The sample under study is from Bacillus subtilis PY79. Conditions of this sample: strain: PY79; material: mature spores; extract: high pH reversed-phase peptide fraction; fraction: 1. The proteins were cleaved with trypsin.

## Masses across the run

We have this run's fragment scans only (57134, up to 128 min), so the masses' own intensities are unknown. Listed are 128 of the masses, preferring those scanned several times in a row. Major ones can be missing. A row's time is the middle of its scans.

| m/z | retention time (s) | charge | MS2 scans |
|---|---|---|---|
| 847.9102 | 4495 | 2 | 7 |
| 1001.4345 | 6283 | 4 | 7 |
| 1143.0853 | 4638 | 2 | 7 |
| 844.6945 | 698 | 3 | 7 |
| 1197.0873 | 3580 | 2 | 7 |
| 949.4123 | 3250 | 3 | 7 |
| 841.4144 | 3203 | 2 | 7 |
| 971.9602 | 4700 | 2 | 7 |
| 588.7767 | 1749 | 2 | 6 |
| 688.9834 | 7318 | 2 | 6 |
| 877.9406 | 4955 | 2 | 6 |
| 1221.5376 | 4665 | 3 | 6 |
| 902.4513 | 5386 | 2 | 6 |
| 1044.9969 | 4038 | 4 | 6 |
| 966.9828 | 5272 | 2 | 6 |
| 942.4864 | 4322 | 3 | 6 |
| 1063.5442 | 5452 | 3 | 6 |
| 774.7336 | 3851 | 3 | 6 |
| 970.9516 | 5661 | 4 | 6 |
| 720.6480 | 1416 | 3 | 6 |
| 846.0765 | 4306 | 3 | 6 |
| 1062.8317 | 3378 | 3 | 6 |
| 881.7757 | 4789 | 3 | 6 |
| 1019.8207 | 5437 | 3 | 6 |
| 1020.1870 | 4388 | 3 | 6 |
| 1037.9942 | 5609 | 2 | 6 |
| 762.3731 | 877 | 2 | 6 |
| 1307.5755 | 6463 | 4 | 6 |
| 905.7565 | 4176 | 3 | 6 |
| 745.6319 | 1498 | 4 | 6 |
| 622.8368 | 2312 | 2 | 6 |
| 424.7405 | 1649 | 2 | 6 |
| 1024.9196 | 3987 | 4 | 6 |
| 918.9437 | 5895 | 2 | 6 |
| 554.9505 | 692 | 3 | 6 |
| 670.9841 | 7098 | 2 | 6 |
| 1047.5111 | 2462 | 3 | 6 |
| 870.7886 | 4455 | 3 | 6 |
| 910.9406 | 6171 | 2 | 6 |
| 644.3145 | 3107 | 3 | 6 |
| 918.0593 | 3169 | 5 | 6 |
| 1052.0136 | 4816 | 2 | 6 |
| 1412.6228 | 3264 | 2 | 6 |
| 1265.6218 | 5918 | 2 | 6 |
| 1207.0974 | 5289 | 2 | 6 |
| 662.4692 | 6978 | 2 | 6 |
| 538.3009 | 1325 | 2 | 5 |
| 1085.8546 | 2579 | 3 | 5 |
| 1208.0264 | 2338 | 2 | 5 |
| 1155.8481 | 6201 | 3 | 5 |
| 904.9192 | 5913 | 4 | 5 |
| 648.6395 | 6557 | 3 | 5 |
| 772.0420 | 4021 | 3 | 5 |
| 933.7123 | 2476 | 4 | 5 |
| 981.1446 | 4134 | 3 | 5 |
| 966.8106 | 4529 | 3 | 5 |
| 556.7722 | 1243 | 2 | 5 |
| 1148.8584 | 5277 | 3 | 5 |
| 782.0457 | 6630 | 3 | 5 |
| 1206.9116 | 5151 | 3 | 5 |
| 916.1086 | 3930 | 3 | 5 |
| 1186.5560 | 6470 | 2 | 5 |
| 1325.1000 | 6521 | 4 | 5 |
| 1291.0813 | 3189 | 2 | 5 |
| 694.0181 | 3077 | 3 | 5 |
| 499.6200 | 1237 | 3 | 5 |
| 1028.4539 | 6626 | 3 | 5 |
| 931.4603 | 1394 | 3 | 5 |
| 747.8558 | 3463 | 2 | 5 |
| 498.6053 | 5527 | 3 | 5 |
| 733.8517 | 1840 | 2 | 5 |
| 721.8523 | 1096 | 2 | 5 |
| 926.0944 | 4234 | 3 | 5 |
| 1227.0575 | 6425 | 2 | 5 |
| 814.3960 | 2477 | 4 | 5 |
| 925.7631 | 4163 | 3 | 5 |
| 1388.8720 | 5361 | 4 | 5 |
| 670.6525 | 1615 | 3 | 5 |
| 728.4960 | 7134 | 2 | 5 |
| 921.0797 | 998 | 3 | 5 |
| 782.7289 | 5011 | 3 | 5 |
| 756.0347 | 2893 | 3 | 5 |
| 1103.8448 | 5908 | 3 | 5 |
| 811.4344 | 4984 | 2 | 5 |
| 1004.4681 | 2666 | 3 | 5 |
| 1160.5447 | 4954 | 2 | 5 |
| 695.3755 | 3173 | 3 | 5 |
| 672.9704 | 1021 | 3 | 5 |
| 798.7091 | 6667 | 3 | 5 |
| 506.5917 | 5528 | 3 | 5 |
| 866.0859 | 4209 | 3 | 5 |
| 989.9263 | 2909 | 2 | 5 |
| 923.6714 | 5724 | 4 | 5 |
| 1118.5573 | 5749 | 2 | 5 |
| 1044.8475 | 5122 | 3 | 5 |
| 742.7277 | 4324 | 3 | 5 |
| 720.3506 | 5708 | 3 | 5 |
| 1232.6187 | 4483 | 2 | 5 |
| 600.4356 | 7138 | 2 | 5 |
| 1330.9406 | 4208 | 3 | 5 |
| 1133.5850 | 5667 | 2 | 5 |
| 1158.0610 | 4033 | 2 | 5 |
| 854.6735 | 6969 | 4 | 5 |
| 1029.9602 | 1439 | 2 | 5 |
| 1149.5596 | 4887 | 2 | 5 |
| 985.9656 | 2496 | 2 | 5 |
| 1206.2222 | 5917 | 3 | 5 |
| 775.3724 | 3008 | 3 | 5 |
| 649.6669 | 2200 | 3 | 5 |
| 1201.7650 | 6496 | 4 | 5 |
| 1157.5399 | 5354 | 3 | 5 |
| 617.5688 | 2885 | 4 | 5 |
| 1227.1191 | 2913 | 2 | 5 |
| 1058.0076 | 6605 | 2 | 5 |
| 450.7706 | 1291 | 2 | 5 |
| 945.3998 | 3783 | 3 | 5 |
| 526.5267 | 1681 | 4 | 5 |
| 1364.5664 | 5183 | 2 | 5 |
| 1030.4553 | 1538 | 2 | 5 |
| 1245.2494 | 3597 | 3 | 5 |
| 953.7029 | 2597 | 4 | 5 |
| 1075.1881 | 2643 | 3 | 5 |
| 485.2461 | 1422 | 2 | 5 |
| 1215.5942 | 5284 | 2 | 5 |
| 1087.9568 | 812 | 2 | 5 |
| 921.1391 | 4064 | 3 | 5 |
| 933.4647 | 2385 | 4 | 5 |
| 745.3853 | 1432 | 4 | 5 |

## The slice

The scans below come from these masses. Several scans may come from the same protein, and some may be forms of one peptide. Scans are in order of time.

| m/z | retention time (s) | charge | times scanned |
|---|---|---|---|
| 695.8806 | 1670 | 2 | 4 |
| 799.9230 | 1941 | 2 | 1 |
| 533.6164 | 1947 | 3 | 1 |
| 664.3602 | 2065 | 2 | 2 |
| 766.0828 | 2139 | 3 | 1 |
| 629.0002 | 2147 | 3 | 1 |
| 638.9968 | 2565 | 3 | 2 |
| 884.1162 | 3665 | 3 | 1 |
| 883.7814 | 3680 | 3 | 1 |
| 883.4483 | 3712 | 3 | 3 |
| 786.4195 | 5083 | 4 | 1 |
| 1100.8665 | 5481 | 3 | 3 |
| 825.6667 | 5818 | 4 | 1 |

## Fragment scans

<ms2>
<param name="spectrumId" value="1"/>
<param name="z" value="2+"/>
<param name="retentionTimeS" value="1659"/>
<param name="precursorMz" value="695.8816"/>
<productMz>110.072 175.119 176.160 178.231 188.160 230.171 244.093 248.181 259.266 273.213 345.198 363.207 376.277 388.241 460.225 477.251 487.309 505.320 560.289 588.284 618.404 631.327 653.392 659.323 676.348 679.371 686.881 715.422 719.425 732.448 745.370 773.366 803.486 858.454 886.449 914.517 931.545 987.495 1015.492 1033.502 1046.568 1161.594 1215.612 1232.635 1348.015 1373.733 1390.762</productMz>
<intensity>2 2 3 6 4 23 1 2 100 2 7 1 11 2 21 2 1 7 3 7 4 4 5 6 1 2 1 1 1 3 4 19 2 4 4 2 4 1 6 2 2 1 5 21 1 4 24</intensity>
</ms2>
Identified fragments: 230.17: whole tag | 345.20: b1+ | 376.28: y1+ | 460.23: b2+ | 487.31: y2-H2O+ | 505.32: y2+ | 560.29: a3+ | 588.28: b3+ | 618.40: y3+ | 631.33: a4+ | 659.32: b4+ | 686.88: precursor-H2O++ | 715.42: y4-NH3+ | 732.45: y4+ | 745.37: a5+ | 773.37: b5+ | 803.49: y5+ | 858.45: a6+ | 886.45: b6+ | 914.52: y6-NH3+ | 931.55: y6+ | 987.50: a7+ | 1015.49: b7+ | 1046.57: y7+ | 1390.76: precursor+
Proposed sequence: (tmt)-DDQANIEK(tmt)
Assignment confidence: 99%

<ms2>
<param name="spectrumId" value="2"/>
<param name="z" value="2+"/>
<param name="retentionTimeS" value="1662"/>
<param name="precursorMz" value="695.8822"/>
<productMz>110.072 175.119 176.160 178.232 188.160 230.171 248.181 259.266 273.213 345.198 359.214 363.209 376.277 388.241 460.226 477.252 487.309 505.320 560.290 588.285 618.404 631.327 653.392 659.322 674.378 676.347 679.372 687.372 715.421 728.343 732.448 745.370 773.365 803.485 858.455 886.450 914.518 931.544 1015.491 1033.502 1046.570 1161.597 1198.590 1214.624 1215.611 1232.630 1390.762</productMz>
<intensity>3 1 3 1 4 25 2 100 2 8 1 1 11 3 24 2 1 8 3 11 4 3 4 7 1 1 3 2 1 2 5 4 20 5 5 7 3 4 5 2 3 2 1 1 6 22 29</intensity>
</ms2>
The same precursor as scan 1 and at about the same time. Shared peaks include scan 1's b7+, y1+, y2+, y3+, y4+, y5+, y6+ and y7+.
Identified fragments: 230.17: whole tag | 345.20: b1+ | 376.28: y1+ | 460.23: b2+ | 487.31: y2-H2O+ | 505.32: y2+ | 560.29: a3+ | 588.29: b3+ | 618.40: y3+ | 631.33: a4+ | 659.32: b4+ | 687.37: precursor-NH3++ | 715.42: y4-NH3+ | 732.45: y4+ | 745.37: a5+ | 773.37: b5+ | 803.49: y5+ | 858.46: a6+ | 886.45: b6+ | 914.52: y6-NH3+ | 931.54: y6+ | 1015.49: b7+ | 1046.57: y7+ | 1390.76: precursor+
Proposed sequence: (tmt)-DDQANIEK(tmt)
Assignment confidence: 99%

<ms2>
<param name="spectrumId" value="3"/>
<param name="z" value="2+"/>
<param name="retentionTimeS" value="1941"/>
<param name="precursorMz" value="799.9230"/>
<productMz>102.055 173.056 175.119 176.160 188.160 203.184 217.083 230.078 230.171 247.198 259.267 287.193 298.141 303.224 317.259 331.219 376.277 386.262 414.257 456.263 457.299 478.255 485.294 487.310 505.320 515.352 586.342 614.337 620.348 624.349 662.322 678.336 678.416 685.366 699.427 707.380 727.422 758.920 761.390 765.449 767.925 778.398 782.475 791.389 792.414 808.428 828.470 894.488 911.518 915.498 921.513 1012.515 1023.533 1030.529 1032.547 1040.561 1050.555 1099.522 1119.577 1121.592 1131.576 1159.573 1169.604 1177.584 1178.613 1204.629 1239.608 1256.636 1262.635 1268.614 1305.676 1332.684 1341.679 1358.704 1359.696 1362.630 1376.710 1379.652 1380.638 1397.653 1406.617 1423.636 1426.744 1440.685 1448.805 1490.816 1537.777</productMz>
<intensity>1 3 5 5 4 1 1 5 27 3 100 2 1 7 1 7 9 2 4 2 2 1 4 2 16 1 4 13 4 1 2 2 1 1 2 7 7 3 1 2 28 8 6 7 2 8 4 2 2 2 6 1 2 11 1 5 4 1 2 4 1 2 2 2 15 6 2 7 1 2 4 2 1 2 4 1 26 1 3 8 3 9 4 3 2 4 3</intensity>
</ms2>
Identified fragments: 102.06: immonium E | 230.17: whole tag | 303.22: a1+ | 331.22: b1+ | 376.28: y1+ | 414.26: b2-CH4SO+ | 478.26: b2+ | 485.29: b3-CH4SO+ | 487.31: y2-H2O+ | 505.32: y2+ | 614.34: b4-CH4SO+ | 620.35: y3+ | 678.34: b4+ | 707.38: y4+ | 727.42: b5-CH4SO+ | 767.93: precursor-CH4SO++ | 808.43: y5+ | 828.47: b6-CH4SO+ | 915.50: b7-CH4SO+ | 921.51: y6+ | 1030.53: b8-CH4SO+ | 1032.55: y7-H2O+ | 1050.56: y7+ | 1121.59: y8+ | 1159.57: b9-CH4SO+ | 1204.63: y9-CH4SO+
Proposed sequence: (tmt)-TM(ox)AELTSDEK(tmt)
Assignment confidence: 99%

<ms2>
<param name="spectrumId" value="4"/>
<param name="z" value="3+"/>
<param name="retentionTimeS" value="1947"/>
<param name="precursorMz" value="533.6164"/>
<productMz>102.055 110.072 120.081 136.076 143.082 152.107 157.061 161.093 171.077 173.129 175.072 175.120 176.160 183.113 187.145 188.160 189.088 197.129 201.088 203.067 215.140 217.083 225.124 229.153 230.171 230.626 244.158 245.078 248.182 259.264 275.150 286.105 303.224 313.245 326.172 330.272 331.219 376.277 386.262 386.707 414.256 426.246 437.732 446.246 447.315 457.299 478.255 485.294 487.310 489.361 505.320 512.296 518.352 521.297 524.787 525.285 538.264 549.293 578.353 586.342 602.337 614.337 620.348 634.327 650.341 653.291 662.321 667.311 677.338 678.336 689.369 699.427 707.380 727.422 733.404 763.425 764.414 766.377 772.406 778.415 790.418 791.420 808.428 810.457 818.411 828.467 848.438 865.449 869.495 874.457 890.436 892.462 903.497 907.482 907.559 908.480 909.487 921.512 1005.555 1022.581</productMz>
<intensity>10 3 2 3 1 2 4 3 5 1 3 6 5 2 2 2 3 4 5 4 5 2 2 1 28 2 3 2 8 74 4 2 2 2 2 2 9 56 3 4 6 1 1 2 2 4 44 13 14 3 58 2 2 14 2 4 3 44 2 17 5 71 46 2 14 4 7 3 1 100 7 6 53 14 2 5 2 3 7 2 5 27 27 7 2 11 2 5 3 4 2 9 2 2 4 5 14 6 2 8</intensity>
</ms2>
Same neutral mass as scan 3, at another charge and at about the same time. Recurring here: that scan's b2+, b4+, y1+, y2+, y3+, y4+, y5+ and y6+.
Identified fragments: 102.06: immonium E | 161.09: int. TS-CO | 171.08: int. TS-H2O | 175.07: int. SD-CO | 187.15: int. LT-CO | 189.09: int. TS | 197.13: int. LT-H2O | 201.09: int. AE | 203.07: int. SD | 215.14: int. LT | 217.08: int. DE-CO | 230.17: whole tag | 244.16: y2-H2O++ | 245.08: int. DE | 303.22: a1+ | 331.22: b1+ | 376.28: y1+ | 414.26: b2-CH4SO+ | 478.26: b2+ | 485.29: b3-CH4SO+ | 487.31: y2-H2O+ | 505.32: y2+ | 521.30: a3+ | 549.29: b3+ | 602.34: y3-H2O+ | 614.34: b4-CH4SO+ | 620.35: y3+ | 650.34: a4+ | 678.34: b4+ | 689.37: y4-H2O+ | 707.38: y4+ | 727.42: b5-CH4SO+ | 763.43: a5+ | 790.42: y5-H2O+ | 791.42: b5+ | 808.43: y5+ | 828.47: b6-CH4SO+ | 874.46: b6-H2O+ | 892.46: b6+ | 903.50: y6-H2O+ | 921.51: y6+
Proposed sequence: (tmt)-TM(ox)AELTSDEK(tmt)
Assignment confidence: 99%

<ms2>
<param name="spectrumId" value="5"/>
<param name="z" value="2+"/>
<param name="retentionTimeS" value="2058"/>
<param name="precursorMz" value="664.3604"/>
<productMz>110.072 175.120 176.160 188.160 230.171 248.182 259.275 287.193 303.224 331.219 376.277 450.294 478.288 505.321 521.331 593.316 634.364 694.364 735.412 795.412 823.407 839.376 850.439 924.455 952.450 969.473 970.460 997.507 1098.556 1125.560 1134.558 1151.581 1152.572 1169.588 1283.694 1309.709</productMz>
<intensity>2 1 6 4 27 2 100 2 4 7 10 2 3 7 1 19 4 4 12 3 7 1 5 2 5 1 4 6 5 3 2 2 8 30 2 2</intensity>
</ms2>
Identified fragments: 230.17: whole tag | 303.22: a1+ | 331.22: b1+ | 376.28: y1+ | 450.29: a2+ | 478.29: b2+ | 505.32: y2+ | 593.32: b3+ | 634.36: y3+ | 694.36: b4+ | 735.41: y4+ | 795.41: a5+ | 823.41: b5+ | 850.44: y5+ | 924.46: a6+ | 952.45: b6+ | 997.51: y6+
Proposed sequence: (tmt)-TFDTEEK(tmt)
Assignment confidence: 99%

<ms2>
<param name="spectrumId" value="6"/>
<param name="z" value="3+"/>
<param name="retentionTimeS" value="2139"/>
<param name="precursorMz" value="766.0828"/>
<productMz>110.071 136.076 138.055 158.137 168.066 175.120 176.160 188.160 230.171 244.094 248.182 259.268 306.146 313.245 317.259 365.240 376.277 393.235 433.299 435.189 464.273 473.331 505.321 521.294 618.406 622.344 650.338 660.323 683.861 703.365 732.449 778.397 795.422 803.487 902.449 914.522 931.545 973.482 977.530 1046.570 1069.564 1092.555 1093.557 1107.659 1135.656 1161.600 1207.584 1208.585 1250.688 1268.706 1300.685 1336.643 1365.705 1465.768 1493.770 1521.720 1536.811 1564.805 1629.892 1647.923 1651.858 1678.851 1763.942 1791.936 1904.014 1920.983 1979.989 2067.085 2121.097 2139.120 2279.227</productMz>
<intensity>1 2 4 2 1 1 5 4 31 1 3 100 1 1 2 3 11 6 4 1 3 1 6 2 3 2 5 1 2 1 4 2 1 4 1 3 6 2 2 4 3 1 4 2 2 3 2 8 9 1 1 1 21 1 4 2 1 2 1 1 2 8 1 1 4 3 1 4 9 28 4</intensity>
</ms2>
Relative to scan 2, the neutral mass is about 905.48 Da heavier. Recurring here: scan 2's y1+, y2+, y3+, y4+, y5+, y6+ and y7+. Moved by the same mass: that scan's b1+ to 1250.69 (b7+ here), b2+ to 1365.71 (b8+ here), b3+ to 1493.77 (b9+ here), b4+ to 1564.81 (b10+ here), b5+ to 1678.85 (b11+ here).
Identified fragments: 136.08: immonium Y | 230.17: whole tag | 365.24: a1+ | 376.28: y1+ | 393.24: b1+ | 464.27: b2+ | 505.32: y2+ | 521.29: b3+ | 618.41: y3+ | 622.34: a4+ | 650.34: b4+ | 732.45: y4+ | 778.40: b5+ | 803.49: y5+ | 914.52: y6-NH3+ | 931.55: y6+ | 1046.57: y7+ | 1107.66: a6+ | 1135.66: b6+ | 1161.60: y8+ | 1250.69: b7+ | 1365.71: b8+ | 1465.77: a9+ | 1493.77: b9+ | 1536.81: a10+ | 1564.81: b10+ | 1629.89: y10-NH3+ | 1678.85: b11+ | 1763.94: a12+ | 1791.94: b12+ | 1904.01: y13+ | 1920.98: b13+
Proposed sequence: (tmt)-YAGEQK(tmt)DDQANIEK(tmt)
Assignment confidence: 99%

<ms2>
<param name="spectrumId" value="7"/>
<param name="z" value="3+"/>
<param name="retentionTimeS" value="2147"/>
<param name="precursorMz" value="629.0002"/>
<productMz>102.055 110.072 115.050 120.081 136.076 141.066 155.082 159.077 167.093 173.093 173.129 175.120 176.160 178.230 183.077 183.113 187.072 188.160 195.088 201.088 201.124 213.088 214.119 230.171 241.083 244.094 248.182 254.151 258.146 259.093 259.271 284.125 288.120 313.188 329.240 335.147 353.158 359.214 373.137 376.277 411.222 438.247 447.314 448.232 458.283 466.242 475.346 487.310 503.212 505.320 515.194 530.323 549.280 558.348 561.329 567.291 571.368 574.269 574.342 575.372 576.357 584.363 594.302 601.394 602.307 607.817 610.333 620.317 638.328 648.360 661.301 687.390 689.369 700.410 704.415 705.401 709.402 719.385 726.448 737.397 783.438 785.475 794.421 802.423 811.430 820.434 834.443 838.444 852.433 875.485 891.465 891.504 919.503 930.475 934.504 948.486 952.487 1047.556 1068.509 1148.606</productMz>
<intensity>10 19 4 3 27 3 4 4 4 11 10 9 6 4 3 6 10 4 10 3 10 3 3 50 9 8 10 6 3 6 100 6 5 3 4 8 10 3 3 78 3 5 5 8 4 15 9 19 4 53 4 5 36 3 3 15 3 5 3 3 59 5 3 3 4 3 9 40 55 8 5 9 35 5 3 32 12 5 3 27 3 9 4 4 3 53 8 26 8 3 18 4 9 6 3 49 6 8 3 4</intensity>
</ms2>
Identified fragments: 102.06: immonium E | 110.07: immonium H | 115.05: int. GG | 141.07: int. GT-H2O | 155.08: int. TA-H2O | 159.08: int. GT | 167.09: a2+ | 173.09: int. TA | 173.13: int. VT-CO | 183.08: int. EA-H2O | 183.11: int. VT-H2O | 187.07: int. GE | 195.09: b2+ | 201.09: int. EA | 201.12: int. VT | 214.12: int. VGG | 230.17: whole tag | 241.08: int. EE-H2O | 244.09: int. GGE | 258.15: int. TVG | 259.09: int. EE | 335.15: b4-H2O+ | 353.16: b4+ | 373.14: int. GGEE | 376.28: y1+ | 438.25: a5+ | 448.23: b5-H2O+ | 466.24: b5+ | 487.31: y2-H2O+ | 505.32: y2+ | 549.28: b6-H2O+ | 558.35: y3-H2O+ | 567.29: b6+ | 576.36: y3+ | 610.33: a7+ | 620.32: b7-H2O+ | 638.33: b7+ | 687.39: y4-H2O+ | 705.40: y4+ | 709.40: a8+ | 719.39: b8-H2O+ | 737.40: b8+ | 820.43: b9-H2O+ | 834.44: y5+ | 838.44: b9+ | 891.47: y6+ | 919.50: b10-H2O+ | 930.48: y7-H2O+ | 948.49: y7+ | 1047.56: y8+ | 1148.61: y9+
Proposed sequence: HGGTITAVTVGGEEAEK(tmt)
Assignment confidence: 99%

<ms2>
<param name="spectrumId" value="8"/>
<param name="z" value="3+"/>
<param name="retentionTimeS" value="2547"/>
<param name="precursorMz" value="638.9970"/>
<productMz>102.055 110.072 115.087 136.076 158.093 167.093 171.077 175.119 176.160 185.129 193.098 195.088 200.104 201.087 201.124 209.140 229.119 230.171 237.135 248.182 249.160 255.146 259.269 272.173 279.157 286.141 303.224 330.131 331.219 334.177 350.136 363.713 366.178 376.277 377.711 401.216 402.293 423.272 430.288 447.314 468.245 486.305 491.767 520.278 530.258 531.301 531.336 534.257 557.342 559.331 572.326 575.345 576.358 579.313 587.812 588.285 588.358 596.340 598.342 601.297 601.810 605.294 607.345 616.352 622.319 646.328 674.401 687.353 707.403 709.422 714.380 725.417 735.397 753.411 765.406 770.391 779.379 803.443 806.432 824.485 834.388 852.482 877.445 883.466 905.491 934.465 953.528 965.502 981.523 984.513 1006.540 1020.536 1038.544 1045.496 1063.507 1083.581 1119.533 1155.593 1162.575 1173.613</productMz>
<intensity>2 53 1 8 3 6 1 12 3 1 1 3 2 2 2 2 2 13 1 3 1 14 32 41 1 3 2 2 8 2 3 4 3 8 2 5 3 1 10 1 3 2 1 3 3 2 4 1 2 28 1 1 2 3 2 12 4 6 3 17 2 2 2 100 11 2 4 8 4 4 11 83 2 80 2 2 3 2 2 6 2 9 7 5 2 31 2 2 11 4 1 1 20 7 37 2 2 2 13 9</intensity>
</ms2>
Identified fragments: 102.06: immonium E | 110.07: immonium H | 136.08: immonium Y | 158.09: y1-NH3+ | 167.09: int. GH-CO | 175.12: y1+ | 185.13: int. IA | 195.09: int. GH | 201.09: int. AE | 201.12: int. VE-CO | 209.14: int. HV-CO | 229.12: int. VE | 230.17: whole tag | 237.14: int. HV | 255.15: y2-NH3+ | 272.17: y2+ | 286.14: int. VEG | 303.22: a1+ | 330.13: int. AEE | 331.22: b1+ | 334.18: int. GYI | 350.14: int. EGY | 366.18: int. HVE | 401.22: y3+ | 402.29: a2+ | 430.29: b2+ | 530.26: y4+ | 531.34: a3+ | 559.33: b3+ | 588.36: a4+ | 598.34: b4-H2O+ | 601.30: y5+ | 616.35: b4+ | 714.38: y6+ | 725.42: a5+ | 735.40: b5-H2O+ | 753.41: b5+ | 824.49: a6+ | 852.48: b6+ | 877.45: y7+ | 934.47: y8+ | 953.53: a7+ | 981.52: b7+ | 1020.54: b8-H2O+ | 1038.54: b8+ | 1045.50: y9-H2O+ | 1063.51: y9+ | 1162.58: y10+
Proposed sequence: (tmt)-TVEGHVEGYIAEEPR
Assignment confidence: 99%

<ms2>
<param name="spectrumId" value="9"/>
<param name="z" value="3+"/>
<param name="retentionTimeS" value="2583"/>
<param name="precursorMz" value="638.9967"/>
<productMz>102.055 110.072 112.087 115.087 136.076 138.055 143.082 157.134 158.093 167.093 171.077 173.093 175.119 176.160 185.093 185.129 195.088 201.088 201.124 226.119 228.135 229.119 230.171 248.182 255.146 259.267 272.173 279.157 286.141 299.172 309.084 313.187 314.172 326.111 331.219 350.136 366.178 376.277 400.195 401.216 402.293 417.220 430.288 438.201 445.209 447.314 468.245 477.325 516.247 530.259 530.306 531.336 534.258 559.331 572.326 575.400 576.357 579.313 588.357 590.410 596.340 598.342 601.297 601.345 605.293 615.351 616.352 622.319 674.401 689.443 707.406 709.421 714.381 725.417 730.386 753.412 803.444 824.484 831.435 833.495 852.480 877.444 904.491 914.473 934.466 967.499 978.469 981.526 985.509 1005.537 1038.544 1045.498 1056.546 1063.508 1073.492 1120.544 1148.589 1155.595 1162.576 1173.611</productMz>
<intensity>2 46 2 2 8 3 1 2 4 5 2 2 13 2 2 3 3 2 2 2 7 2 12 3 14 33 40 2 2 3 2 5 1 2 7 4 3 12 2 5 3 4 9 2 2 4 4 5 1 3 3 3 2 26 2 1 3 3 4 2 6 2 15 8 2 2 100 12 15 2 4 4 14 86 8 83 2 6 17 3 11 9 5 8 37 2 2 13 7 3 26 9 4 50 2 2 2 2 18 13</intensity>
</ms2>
Same precursor as scan 8. Shared peaks include that scan's y3+, y4+, y5+, y6+, y7+, y8+, y9+ and y10+.
Identified fragments: 102.06: immonium E | 110.07: immonium H | 112.09: immonium R-NH3 | 136.08: immonium Y | 157.13: int. IA-CO | 158.09: y1-NH3+ | 167.09: int. GH-CO | 173.09: int. AE-CO | 175.12: y1+ | 185.13: int. IA | 195.09: int. GH | 201.09: int. AE | 201.12: int. VE-CO | 229.12: int. VE | 230.17: whole tag | 255.15: y2-NH3+ | 272.17: y2+ | 286.14: int. VEG | 314.17: int. IAE | 331.22: b1+ | 350.14: int. EGY | 366.18: int. HVE | 401.22: y3+ | 402.29: a2+ | 430.29: b2+ | 530.26: y4+ | 531.34: a3+ | 559.33: b3+ | 588.36: a4+ | 598.34: b4-H2O+ | 601.30: y5+ | 616.35: b4+ | 714.38: y6+ | 725.42: a5+ | 753.41: b5+ | 824.48: a6+ | 852.48: b6+ | 877.44: y7+ | 934.47: y8+ | 981.53: b7+ | 1038.54: b8+ | 1045.50: y9-H2O+ | 1063.51: y9+ | 1162.58: y10+
Proposed sequence: (tmt)-TVEGHVEGYIAEEPR
Assignment confidence: 99%

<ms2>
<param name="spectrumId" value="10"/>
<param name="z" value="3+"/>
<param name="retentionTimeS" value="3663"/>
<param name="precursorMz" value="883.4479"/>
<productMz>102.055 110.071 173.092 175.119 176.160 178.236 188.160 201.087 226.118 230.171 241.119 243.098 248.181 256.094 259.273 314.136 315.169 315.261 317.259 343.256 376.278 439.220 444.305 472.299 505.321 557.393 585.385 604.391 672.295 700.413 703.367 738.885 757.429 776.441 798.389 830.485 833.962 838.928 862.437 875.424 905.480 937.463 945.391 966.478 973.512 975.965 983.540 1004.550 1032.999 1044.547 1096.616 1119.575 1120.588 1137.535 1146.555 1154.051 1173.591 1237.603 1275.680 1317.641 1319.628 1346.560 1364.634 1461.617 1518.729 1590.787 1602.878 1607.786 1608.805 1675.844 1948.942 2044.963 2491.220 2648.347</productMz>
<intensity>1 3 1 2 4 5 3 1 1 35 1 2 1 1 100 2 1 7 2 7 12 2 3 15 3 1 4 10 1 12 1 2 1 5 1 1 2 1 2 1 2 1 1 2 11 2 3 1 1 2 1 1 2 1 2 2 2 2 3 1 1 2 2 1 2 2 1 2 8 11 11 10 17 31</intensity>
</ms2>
Identified fragments: 102.06: immonium E | 230.17: whole tag | 315.26: a1+ | 343.26: b1+ | 376.28: y1+ | 444.31: a2+ | 472.30: b2+ | 505.32: y2+ | 557.39: a3+ | 585.39: b3+ | 604.39: y3+ | 700.41: b4+ | 757.43: b5+ | 776.44: y5+ | 905.48: y6+ | 937.46: y15-H2O++ | 973.51: b7+ | 1004.55: y7+ | 1044.55: b8+ | 1119.58: y8+ | 1120.59: y8+ iso1 | 1173.59: b9+ | 1275.68: y9+ | 1675.84: y13+ | 1948.94: y16+ | 2044.96: b17+ | 2648.35: precursor+
Proposed sequence: (tmt)-LEIN(deam)GTDAEAERDVEGDVEK(tmt)
Assignment confidence: 99%

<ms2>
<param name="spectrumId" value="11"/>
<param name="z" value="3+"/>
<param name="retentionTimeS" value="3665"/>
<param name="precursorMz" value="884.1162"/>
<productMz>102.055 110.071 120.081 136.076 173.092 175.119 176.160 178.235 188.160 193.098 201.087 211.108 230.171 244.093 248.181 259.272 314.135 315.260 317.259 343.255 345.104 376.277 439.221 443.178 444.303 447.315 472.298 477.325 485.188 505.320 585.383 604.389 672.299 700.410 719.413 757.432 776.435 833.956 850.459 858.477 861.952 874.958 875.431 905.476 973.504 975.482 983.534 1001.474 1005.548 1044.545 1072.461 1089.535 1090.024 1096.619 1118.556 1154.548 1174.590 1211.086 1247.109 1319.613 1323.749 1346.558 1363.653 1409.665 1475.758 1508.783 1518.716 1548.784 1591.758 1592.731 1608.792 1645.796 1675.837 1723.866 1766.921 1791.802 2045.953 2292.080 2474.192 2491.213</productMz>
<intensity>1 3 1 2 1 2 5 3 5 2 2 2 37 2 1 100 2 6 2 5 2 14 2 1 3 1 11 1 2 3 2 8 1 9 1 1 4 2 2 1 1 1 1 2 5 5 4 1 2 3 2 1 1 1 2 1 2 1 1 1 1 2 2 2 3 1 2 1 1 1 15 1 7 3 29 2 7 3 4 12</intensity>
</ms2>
Identified fragments: 102.06: immonium E | 230.17: whole tag | 315.26: a1+ | 343.26: b1+ | 376.28: y1+ | 444.30: a2+ | 472.30: b2+ | 505.32: y2+ | 585.38: b3+ | 604.39: y3+ | 700.41: b4+ | 719.41: y4+ | 757.43: b5+ | 776.44: y5+ | 858.48: b6+ | 905.48: y6+ | 973.50: b7+ | 1044.55: b8+ | 1475.76: y11+ | 1675.84: y13+ | 2045.95: y17-H2O+
Proposed sequence: (tmt)-LEIN(deam)GTDAEAERDVEGDVEK(tmt) isolated at M+2
Assignment confidence: 90%

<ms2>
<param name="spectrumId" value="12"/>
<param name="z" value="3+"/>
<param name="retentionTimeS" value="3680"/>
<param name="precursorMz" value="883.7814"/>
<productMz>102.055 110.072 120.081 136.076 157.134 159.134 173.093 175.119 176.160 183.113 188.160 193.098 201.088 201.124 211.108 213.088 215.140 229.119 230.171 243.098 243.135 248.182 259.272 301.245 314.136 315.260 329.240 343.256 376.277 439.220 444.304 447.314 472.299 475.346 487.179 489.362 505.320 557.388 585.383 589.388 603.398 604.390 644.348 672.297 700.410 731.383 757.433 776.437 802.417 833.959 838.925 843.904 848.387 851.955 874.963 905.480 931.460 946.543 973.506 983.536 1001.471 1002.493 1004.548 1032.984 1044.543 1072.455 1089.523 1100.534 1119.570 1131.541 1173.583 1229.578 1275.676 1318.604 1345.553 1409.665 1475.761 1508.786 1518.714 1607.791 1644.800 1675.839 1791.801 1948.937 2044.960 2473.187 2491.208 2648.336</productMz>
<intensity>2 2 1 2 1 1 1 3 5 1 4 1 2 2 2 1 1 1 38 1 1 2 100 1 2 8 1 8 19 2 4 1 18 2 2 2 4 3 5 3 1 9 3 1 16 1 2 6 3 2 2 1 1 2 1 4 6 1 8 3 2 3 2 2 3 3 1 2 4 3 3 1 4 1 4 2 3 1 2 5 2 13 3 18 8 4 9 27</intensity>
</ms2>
Identified fragments: 102.06: immonium E | 230.17: whole tag | 315.26: a1+ | 343.26: b1+ | 376.28: y1+ | 444.30: a2+ | 472.30: b2+ | 505.32: y2+ | 557.39: a3+ | 585.38: b3+ | 604.39: y3+ | 700.41: b4+ | 757.43: b5+ | 776.44: y5+ | 905.48: y6+ | 973.51: b7+ | 1004.55: y7+ | 1044.54: b8+ | 1119.57: y8+ | 1173.58: b9+ | 1275.68: y9+ | 1475.76: y11+ | 1644.80: b13+ | 1675.84: y13+ | 1948.94: y16+ | 2044.96: b17+ | 2648.34: precursor+
Proposed sequence: (tmt)-LEIN(deam)GTDAEAERDVEGDVEK(tmt) isolated at M+1
Assignment confidence: 90%

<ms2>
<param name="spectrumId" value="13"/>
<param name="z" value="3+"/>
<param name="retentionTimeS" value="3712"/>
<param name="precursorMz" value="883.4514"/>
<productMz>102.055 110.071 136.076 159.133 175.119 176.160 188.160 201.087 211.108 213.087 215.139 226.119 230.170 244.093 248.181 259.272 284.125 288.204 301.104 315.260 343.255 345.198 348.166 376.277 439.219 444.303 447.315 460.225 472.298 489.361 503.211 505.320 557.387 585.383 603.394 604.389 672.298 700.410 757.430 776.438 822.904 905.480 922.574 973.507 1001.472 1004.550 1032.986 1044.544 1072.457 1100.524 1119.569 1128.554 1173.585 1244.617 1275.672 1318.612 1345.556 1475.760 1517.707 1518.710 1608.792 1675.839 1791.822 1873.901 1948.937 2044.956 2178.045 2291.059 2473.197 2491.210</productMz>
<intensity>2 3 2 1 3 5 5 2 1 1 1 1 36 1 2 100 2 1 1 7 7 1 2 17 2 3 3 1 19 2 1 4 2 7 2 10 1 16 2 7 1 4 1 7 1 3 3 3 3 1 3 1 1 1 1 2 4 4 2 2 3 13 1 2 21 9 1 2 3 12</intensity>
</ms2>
Same precursor as scan 10. Shared peaks include that scan's y3+, y5+, y6+, y7+, y8+, y9+, y13+ and y16+.
Identified fragments: 102.06: immonium E | 201.09: int. AE | 230.17: whole tag | 315.26: a1+ | 343.26: b1+ | 376.28: y1+ | 444.30: a2+ | 472.30: b2+ | 505.32: y2+ | 557.39: a3+ | 585.38: b3+ | 604.39: y3+ | 700.41: b4+ | 757.43: b5+ | 776.44: y5+ | 822.90: b13++ | 905.48: y6+ | 973.51: b7+ | 1004.55: y7+ | 1044.54: b8+ | 1119.57: y8+ | 1173.59: b9+ | 1244.62: b10+ | 1275.67: y9+ | 1475.76: y11+ | 1675.84: y13+ | 1873.90: y15-H2O+ | 1948.94: y16+ | 2044.96: b17+
Proposed sequence: (tmt)-LEIN(deam)GTDAEAERDVEGDVEK(tmt)
Assignment confidence: 99%

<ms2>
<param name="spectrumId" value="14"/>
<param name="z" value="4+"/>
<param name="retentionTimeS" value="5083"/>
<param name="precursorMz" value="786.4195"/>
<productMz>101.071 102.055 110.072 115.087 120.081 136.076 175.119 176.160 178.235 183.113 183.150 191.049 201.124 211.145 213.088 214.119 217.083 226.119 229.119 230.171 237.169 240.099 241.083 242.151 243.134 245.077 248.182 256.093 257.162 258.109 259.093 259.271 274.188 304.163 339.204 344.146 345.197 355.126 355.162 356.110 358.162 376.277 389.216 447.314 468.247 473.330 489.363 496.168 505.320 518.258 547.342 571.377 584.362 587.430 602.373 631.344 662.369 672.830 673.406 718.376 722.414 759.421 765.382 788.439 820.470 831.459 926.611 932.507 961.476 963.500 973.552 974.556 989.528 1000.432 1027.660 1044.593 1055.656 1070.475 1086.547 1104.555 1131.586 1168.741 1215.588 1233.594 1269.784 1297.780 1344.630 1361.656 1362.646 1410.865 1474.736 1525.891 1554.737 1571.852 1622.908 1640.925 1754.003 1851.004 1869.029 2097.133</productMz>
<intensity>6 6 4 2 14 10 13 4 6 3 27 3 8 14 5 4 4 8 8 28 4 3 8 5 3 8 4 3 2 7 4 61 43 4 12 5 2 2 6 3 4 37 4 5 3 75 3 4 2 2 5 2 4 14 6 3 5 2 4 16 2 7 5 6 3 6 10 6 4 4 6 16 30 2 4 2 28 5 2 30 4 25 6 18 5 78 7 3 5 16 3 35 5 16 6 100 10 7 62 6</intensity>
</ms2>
Identified fragments: 102.06: immonium E | 183.15: int. PL-CO | 201.12: int. LD-CO | 211.15: int. PL | 217.08: int. DE-CO | 229.12: int. LD | 230.17: whole tag | 237.17: y2++ | 241.08: int. EE-H2O | 243.13: int. LE | 245.08: int. DE | 259.09: int. EE | 344.15: int. LDD | 358.16: int. ELD | 376.28: y1+ | 473.33: y2+ | 584.36: y3-H2O+ | 587.43: b1+ | 602.37: y3+ | 673.41: y4+ | 788.44: y5+ | 926.61: b4+ | 1027.66: a5+ | 1055.66: b5+ | 1168.74: b6+ | 1269.78: a7+ | 1297.78: b7+ | 1410.87: b8+ | 1525.89: b9+ | 1622.91: b10-H2O+ | 1640.93: b10+ | 1754.00: b11+ | 1869.03: b12+ | 2097.13: b14+
Proposed sequence: (tmt)-K(tmt)PLEELELDDLDLDEEDAEPK(tmt)
Assignment confidence: 99%

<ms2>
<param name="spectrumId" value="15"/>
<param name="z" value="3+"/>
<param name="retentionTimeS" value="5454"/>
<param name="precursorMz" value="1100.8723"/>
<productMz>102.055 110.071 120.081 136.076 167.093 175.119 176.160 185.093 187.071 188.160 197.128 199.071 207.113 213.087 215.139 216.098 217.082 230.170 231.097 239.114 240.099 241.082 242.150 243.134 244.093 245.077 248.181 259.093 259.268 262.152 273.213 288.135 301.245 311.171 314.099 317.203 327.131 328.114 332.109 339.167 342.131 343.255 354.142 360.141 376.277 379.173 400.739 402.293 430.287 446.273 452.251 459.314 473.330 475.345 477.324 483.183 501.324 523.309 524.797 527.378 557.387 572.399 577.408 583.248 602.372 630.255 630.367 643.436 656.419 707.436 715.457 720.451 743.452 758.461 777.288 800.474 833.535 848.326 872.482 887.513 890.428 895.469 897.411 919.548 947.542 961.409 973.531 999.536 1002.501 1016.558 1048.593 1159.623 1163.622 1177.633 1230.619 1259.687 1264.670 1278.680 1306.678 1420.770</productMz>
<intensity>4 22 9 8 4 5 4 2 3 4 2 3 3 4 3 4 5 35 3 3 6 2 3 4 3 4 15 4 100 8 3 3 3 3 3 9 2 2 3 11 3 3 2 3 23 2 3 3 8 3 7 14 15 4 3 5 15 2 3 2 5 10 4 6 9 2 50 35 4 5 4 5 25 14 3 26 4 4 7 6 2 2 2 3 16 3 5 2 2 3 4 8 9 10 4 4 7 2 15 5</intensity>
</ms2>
Identified fragments: 102.06: immonium E | 110.07: immonium H | 120.08: immonium F | 230.17: whole tag | 317.20: b1+ | 342.13: int. TEE-H2O | 360.14: int. TEE | 376.28: y1+ | 402.29: a2+ | 430.29: b2+ | 459.31: y2-CH4SO+ | 473.33: a3+ | 501.32: b3+ | 523.31: y2+ | 572.40: y3-CH4SO+ | 602.37: a4+ | 630.37: b4+ | 643.44: y4-CH4SO+ | 707.44: y4+ | 715.46: a5+ | 743.45: b5+ | 758.46: y5-CH4SO+ | 800.47: b6+ | 919.55: a7+ | 947.54: b7+ | 1048.59: b8+ | 1159.62: b9-H2O+ | 1163.62: y8-CH4SO+ | 1177.63: b9+ | 1264.67: y9-CH4SO+ | 1278.68: a10+ | 1306.68: b10+
Proposed sequence: (tmt)-SLAEIGFTEEIEETGHTFEEN(deam)AIM(ox)K(tmt)
Assignment confidence: 75%
Lower-ranked matches: (tmt)-SLAEIGFTEEIEETGHTFEENAIM(ox)K(tmt) isolated at M+1 (confidence 15%)
The extra dalton could be deamidation or an isotope peak.

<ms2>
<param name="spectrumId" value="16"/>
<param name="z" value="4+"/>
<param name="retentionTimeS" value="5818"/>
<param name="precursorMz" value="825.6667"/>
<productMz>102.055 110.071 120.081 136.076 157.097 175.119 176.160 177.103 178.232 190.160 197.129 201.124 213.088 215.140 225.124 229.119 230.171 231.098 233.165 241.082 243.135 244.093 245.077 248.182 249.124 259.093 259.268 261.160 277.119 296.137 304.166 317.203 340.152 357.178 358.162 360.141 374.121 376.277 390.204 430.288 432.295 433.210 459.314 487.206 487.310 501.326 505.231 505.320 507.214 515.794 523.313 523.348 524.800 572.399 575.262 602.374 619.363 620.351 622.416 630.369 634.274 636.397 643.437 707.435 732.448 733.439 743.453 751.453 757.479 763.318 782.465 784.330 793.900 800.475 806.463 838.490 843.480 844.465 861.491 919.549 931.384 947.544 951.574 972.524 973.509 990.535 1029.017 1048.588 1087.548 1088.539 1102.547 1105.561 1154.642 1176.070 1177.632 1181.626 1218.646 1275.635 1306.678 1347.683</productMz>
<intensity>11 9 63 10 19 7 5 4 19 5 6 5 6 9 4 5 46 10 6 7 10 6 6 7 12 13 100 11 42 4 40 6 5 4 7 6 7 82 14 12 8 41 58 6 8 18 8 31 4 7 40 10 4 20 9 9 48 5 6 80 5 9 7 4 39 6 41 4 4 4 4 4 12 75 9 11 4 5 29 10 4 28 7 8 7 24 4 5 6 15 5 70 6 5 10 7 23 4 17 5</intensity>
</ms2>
Identified fragments: 102.06: immonium E | 110.07: immonium H | 120.08: immonium F | 230.17: whole tag | 296.14: int. TGH | 317.20: b1+ | 360.14: int. TEE | 376.28: y1+ | 430.29: b2+ | 459.31: y2-CH4SO+ | 501.33: b3+ | 507.21: int. FTEE | 523.31: y2+ | 572.40: y3-CH4SO+ | 602.37: a4+ | 630.37: b4+ | 636.40: y3+ | 643.44: y4-CH4SO+ | 707.44: y4+ | 743.45: b5+ | 757.48: y5-CH4SO+ | 782.47: b6-H2O+ | 800.48: b6+ | 919.55: a7+ | 947.54: b7+ | 1048.59: b8+ | 1177.63: b9+ | 1306.68: b10+
Proposed sequence: (tmt)-SLAEIGFTEEIEETGHTFEENAIM(ox)K(tmt)
Assignment confidence: 99%

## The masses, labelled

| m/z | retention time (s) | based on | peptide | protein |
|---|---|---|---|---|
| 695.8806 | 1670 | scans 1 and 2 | (tmt)-DDQANIEK(tmt) | ysnA |
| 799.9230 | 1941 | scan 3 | (tmt)-TM(ox)AELTSDEK(tmt) | ysnA |
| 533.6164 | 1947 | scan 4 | (tmt)-TM(ox)AELTSDEK(tmt) | ysnA |
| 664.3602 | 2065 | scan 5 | (tmt)-TFDTEEK(tmt) | etfB |
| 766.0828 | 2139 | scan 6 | (tmt)-YAGEQK(tmt)DDQANIEK(tmt) | ysnA |
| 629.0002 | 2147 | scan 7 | HGGTITAVTVGGEEAEK(tmt) | etfB |
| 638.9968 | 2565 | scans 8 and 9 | (tmt)-TVEGHVEGYIAEEPR | ysnA |
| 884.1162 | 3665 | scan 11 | (tmt)-LEIN(deam)GTDAEAERDVEGDVEK(tmt) isolated at M+2 | etfB |
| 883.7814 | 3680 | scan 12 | (tmt)-LEIN(deam)GTDAEAERDVEGDVEK(tmt) isolated at M+1 | etfB |
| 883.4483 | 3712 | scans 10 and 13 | (tmt)-LEIN(deam)GTDAEAERDVEGDVEK(tmt) | etfB |
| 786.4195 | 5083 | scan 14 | (tmt)-K(tmt)PLEELELDDLDLDEEDAEPK(tmt) | etfB |
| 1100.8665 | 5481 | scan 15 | (tmt)-SLAEIGFTEEIEETGHTFEEN(deam)AIM(ox)K(tmt) (uncertain) | ysnA |
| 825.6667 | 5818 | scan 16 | (tmt)-SLAEIGFTEEIEETGHTFEENAIM(ox)K(tmt) | ysnA |

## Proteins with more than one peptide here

- Scans 1, 2, 3, 4, 6, 8, 9, 15 and 16: 5 peptides of dITP/XTP pyrophosphatase (ysnA, P94558). These scans cover residues 33-57, 92-105, 137-151 and 170-179 of its 198 residues.
- Scans 5, 7, 10, 11, 12, 13 and 14: 4 peptides of Electron transfer flavoprotein subunit beta (etfB, P94550). These scans cover residues 10-16, 51-67, 146-165 and 197-217 of its 257 residues.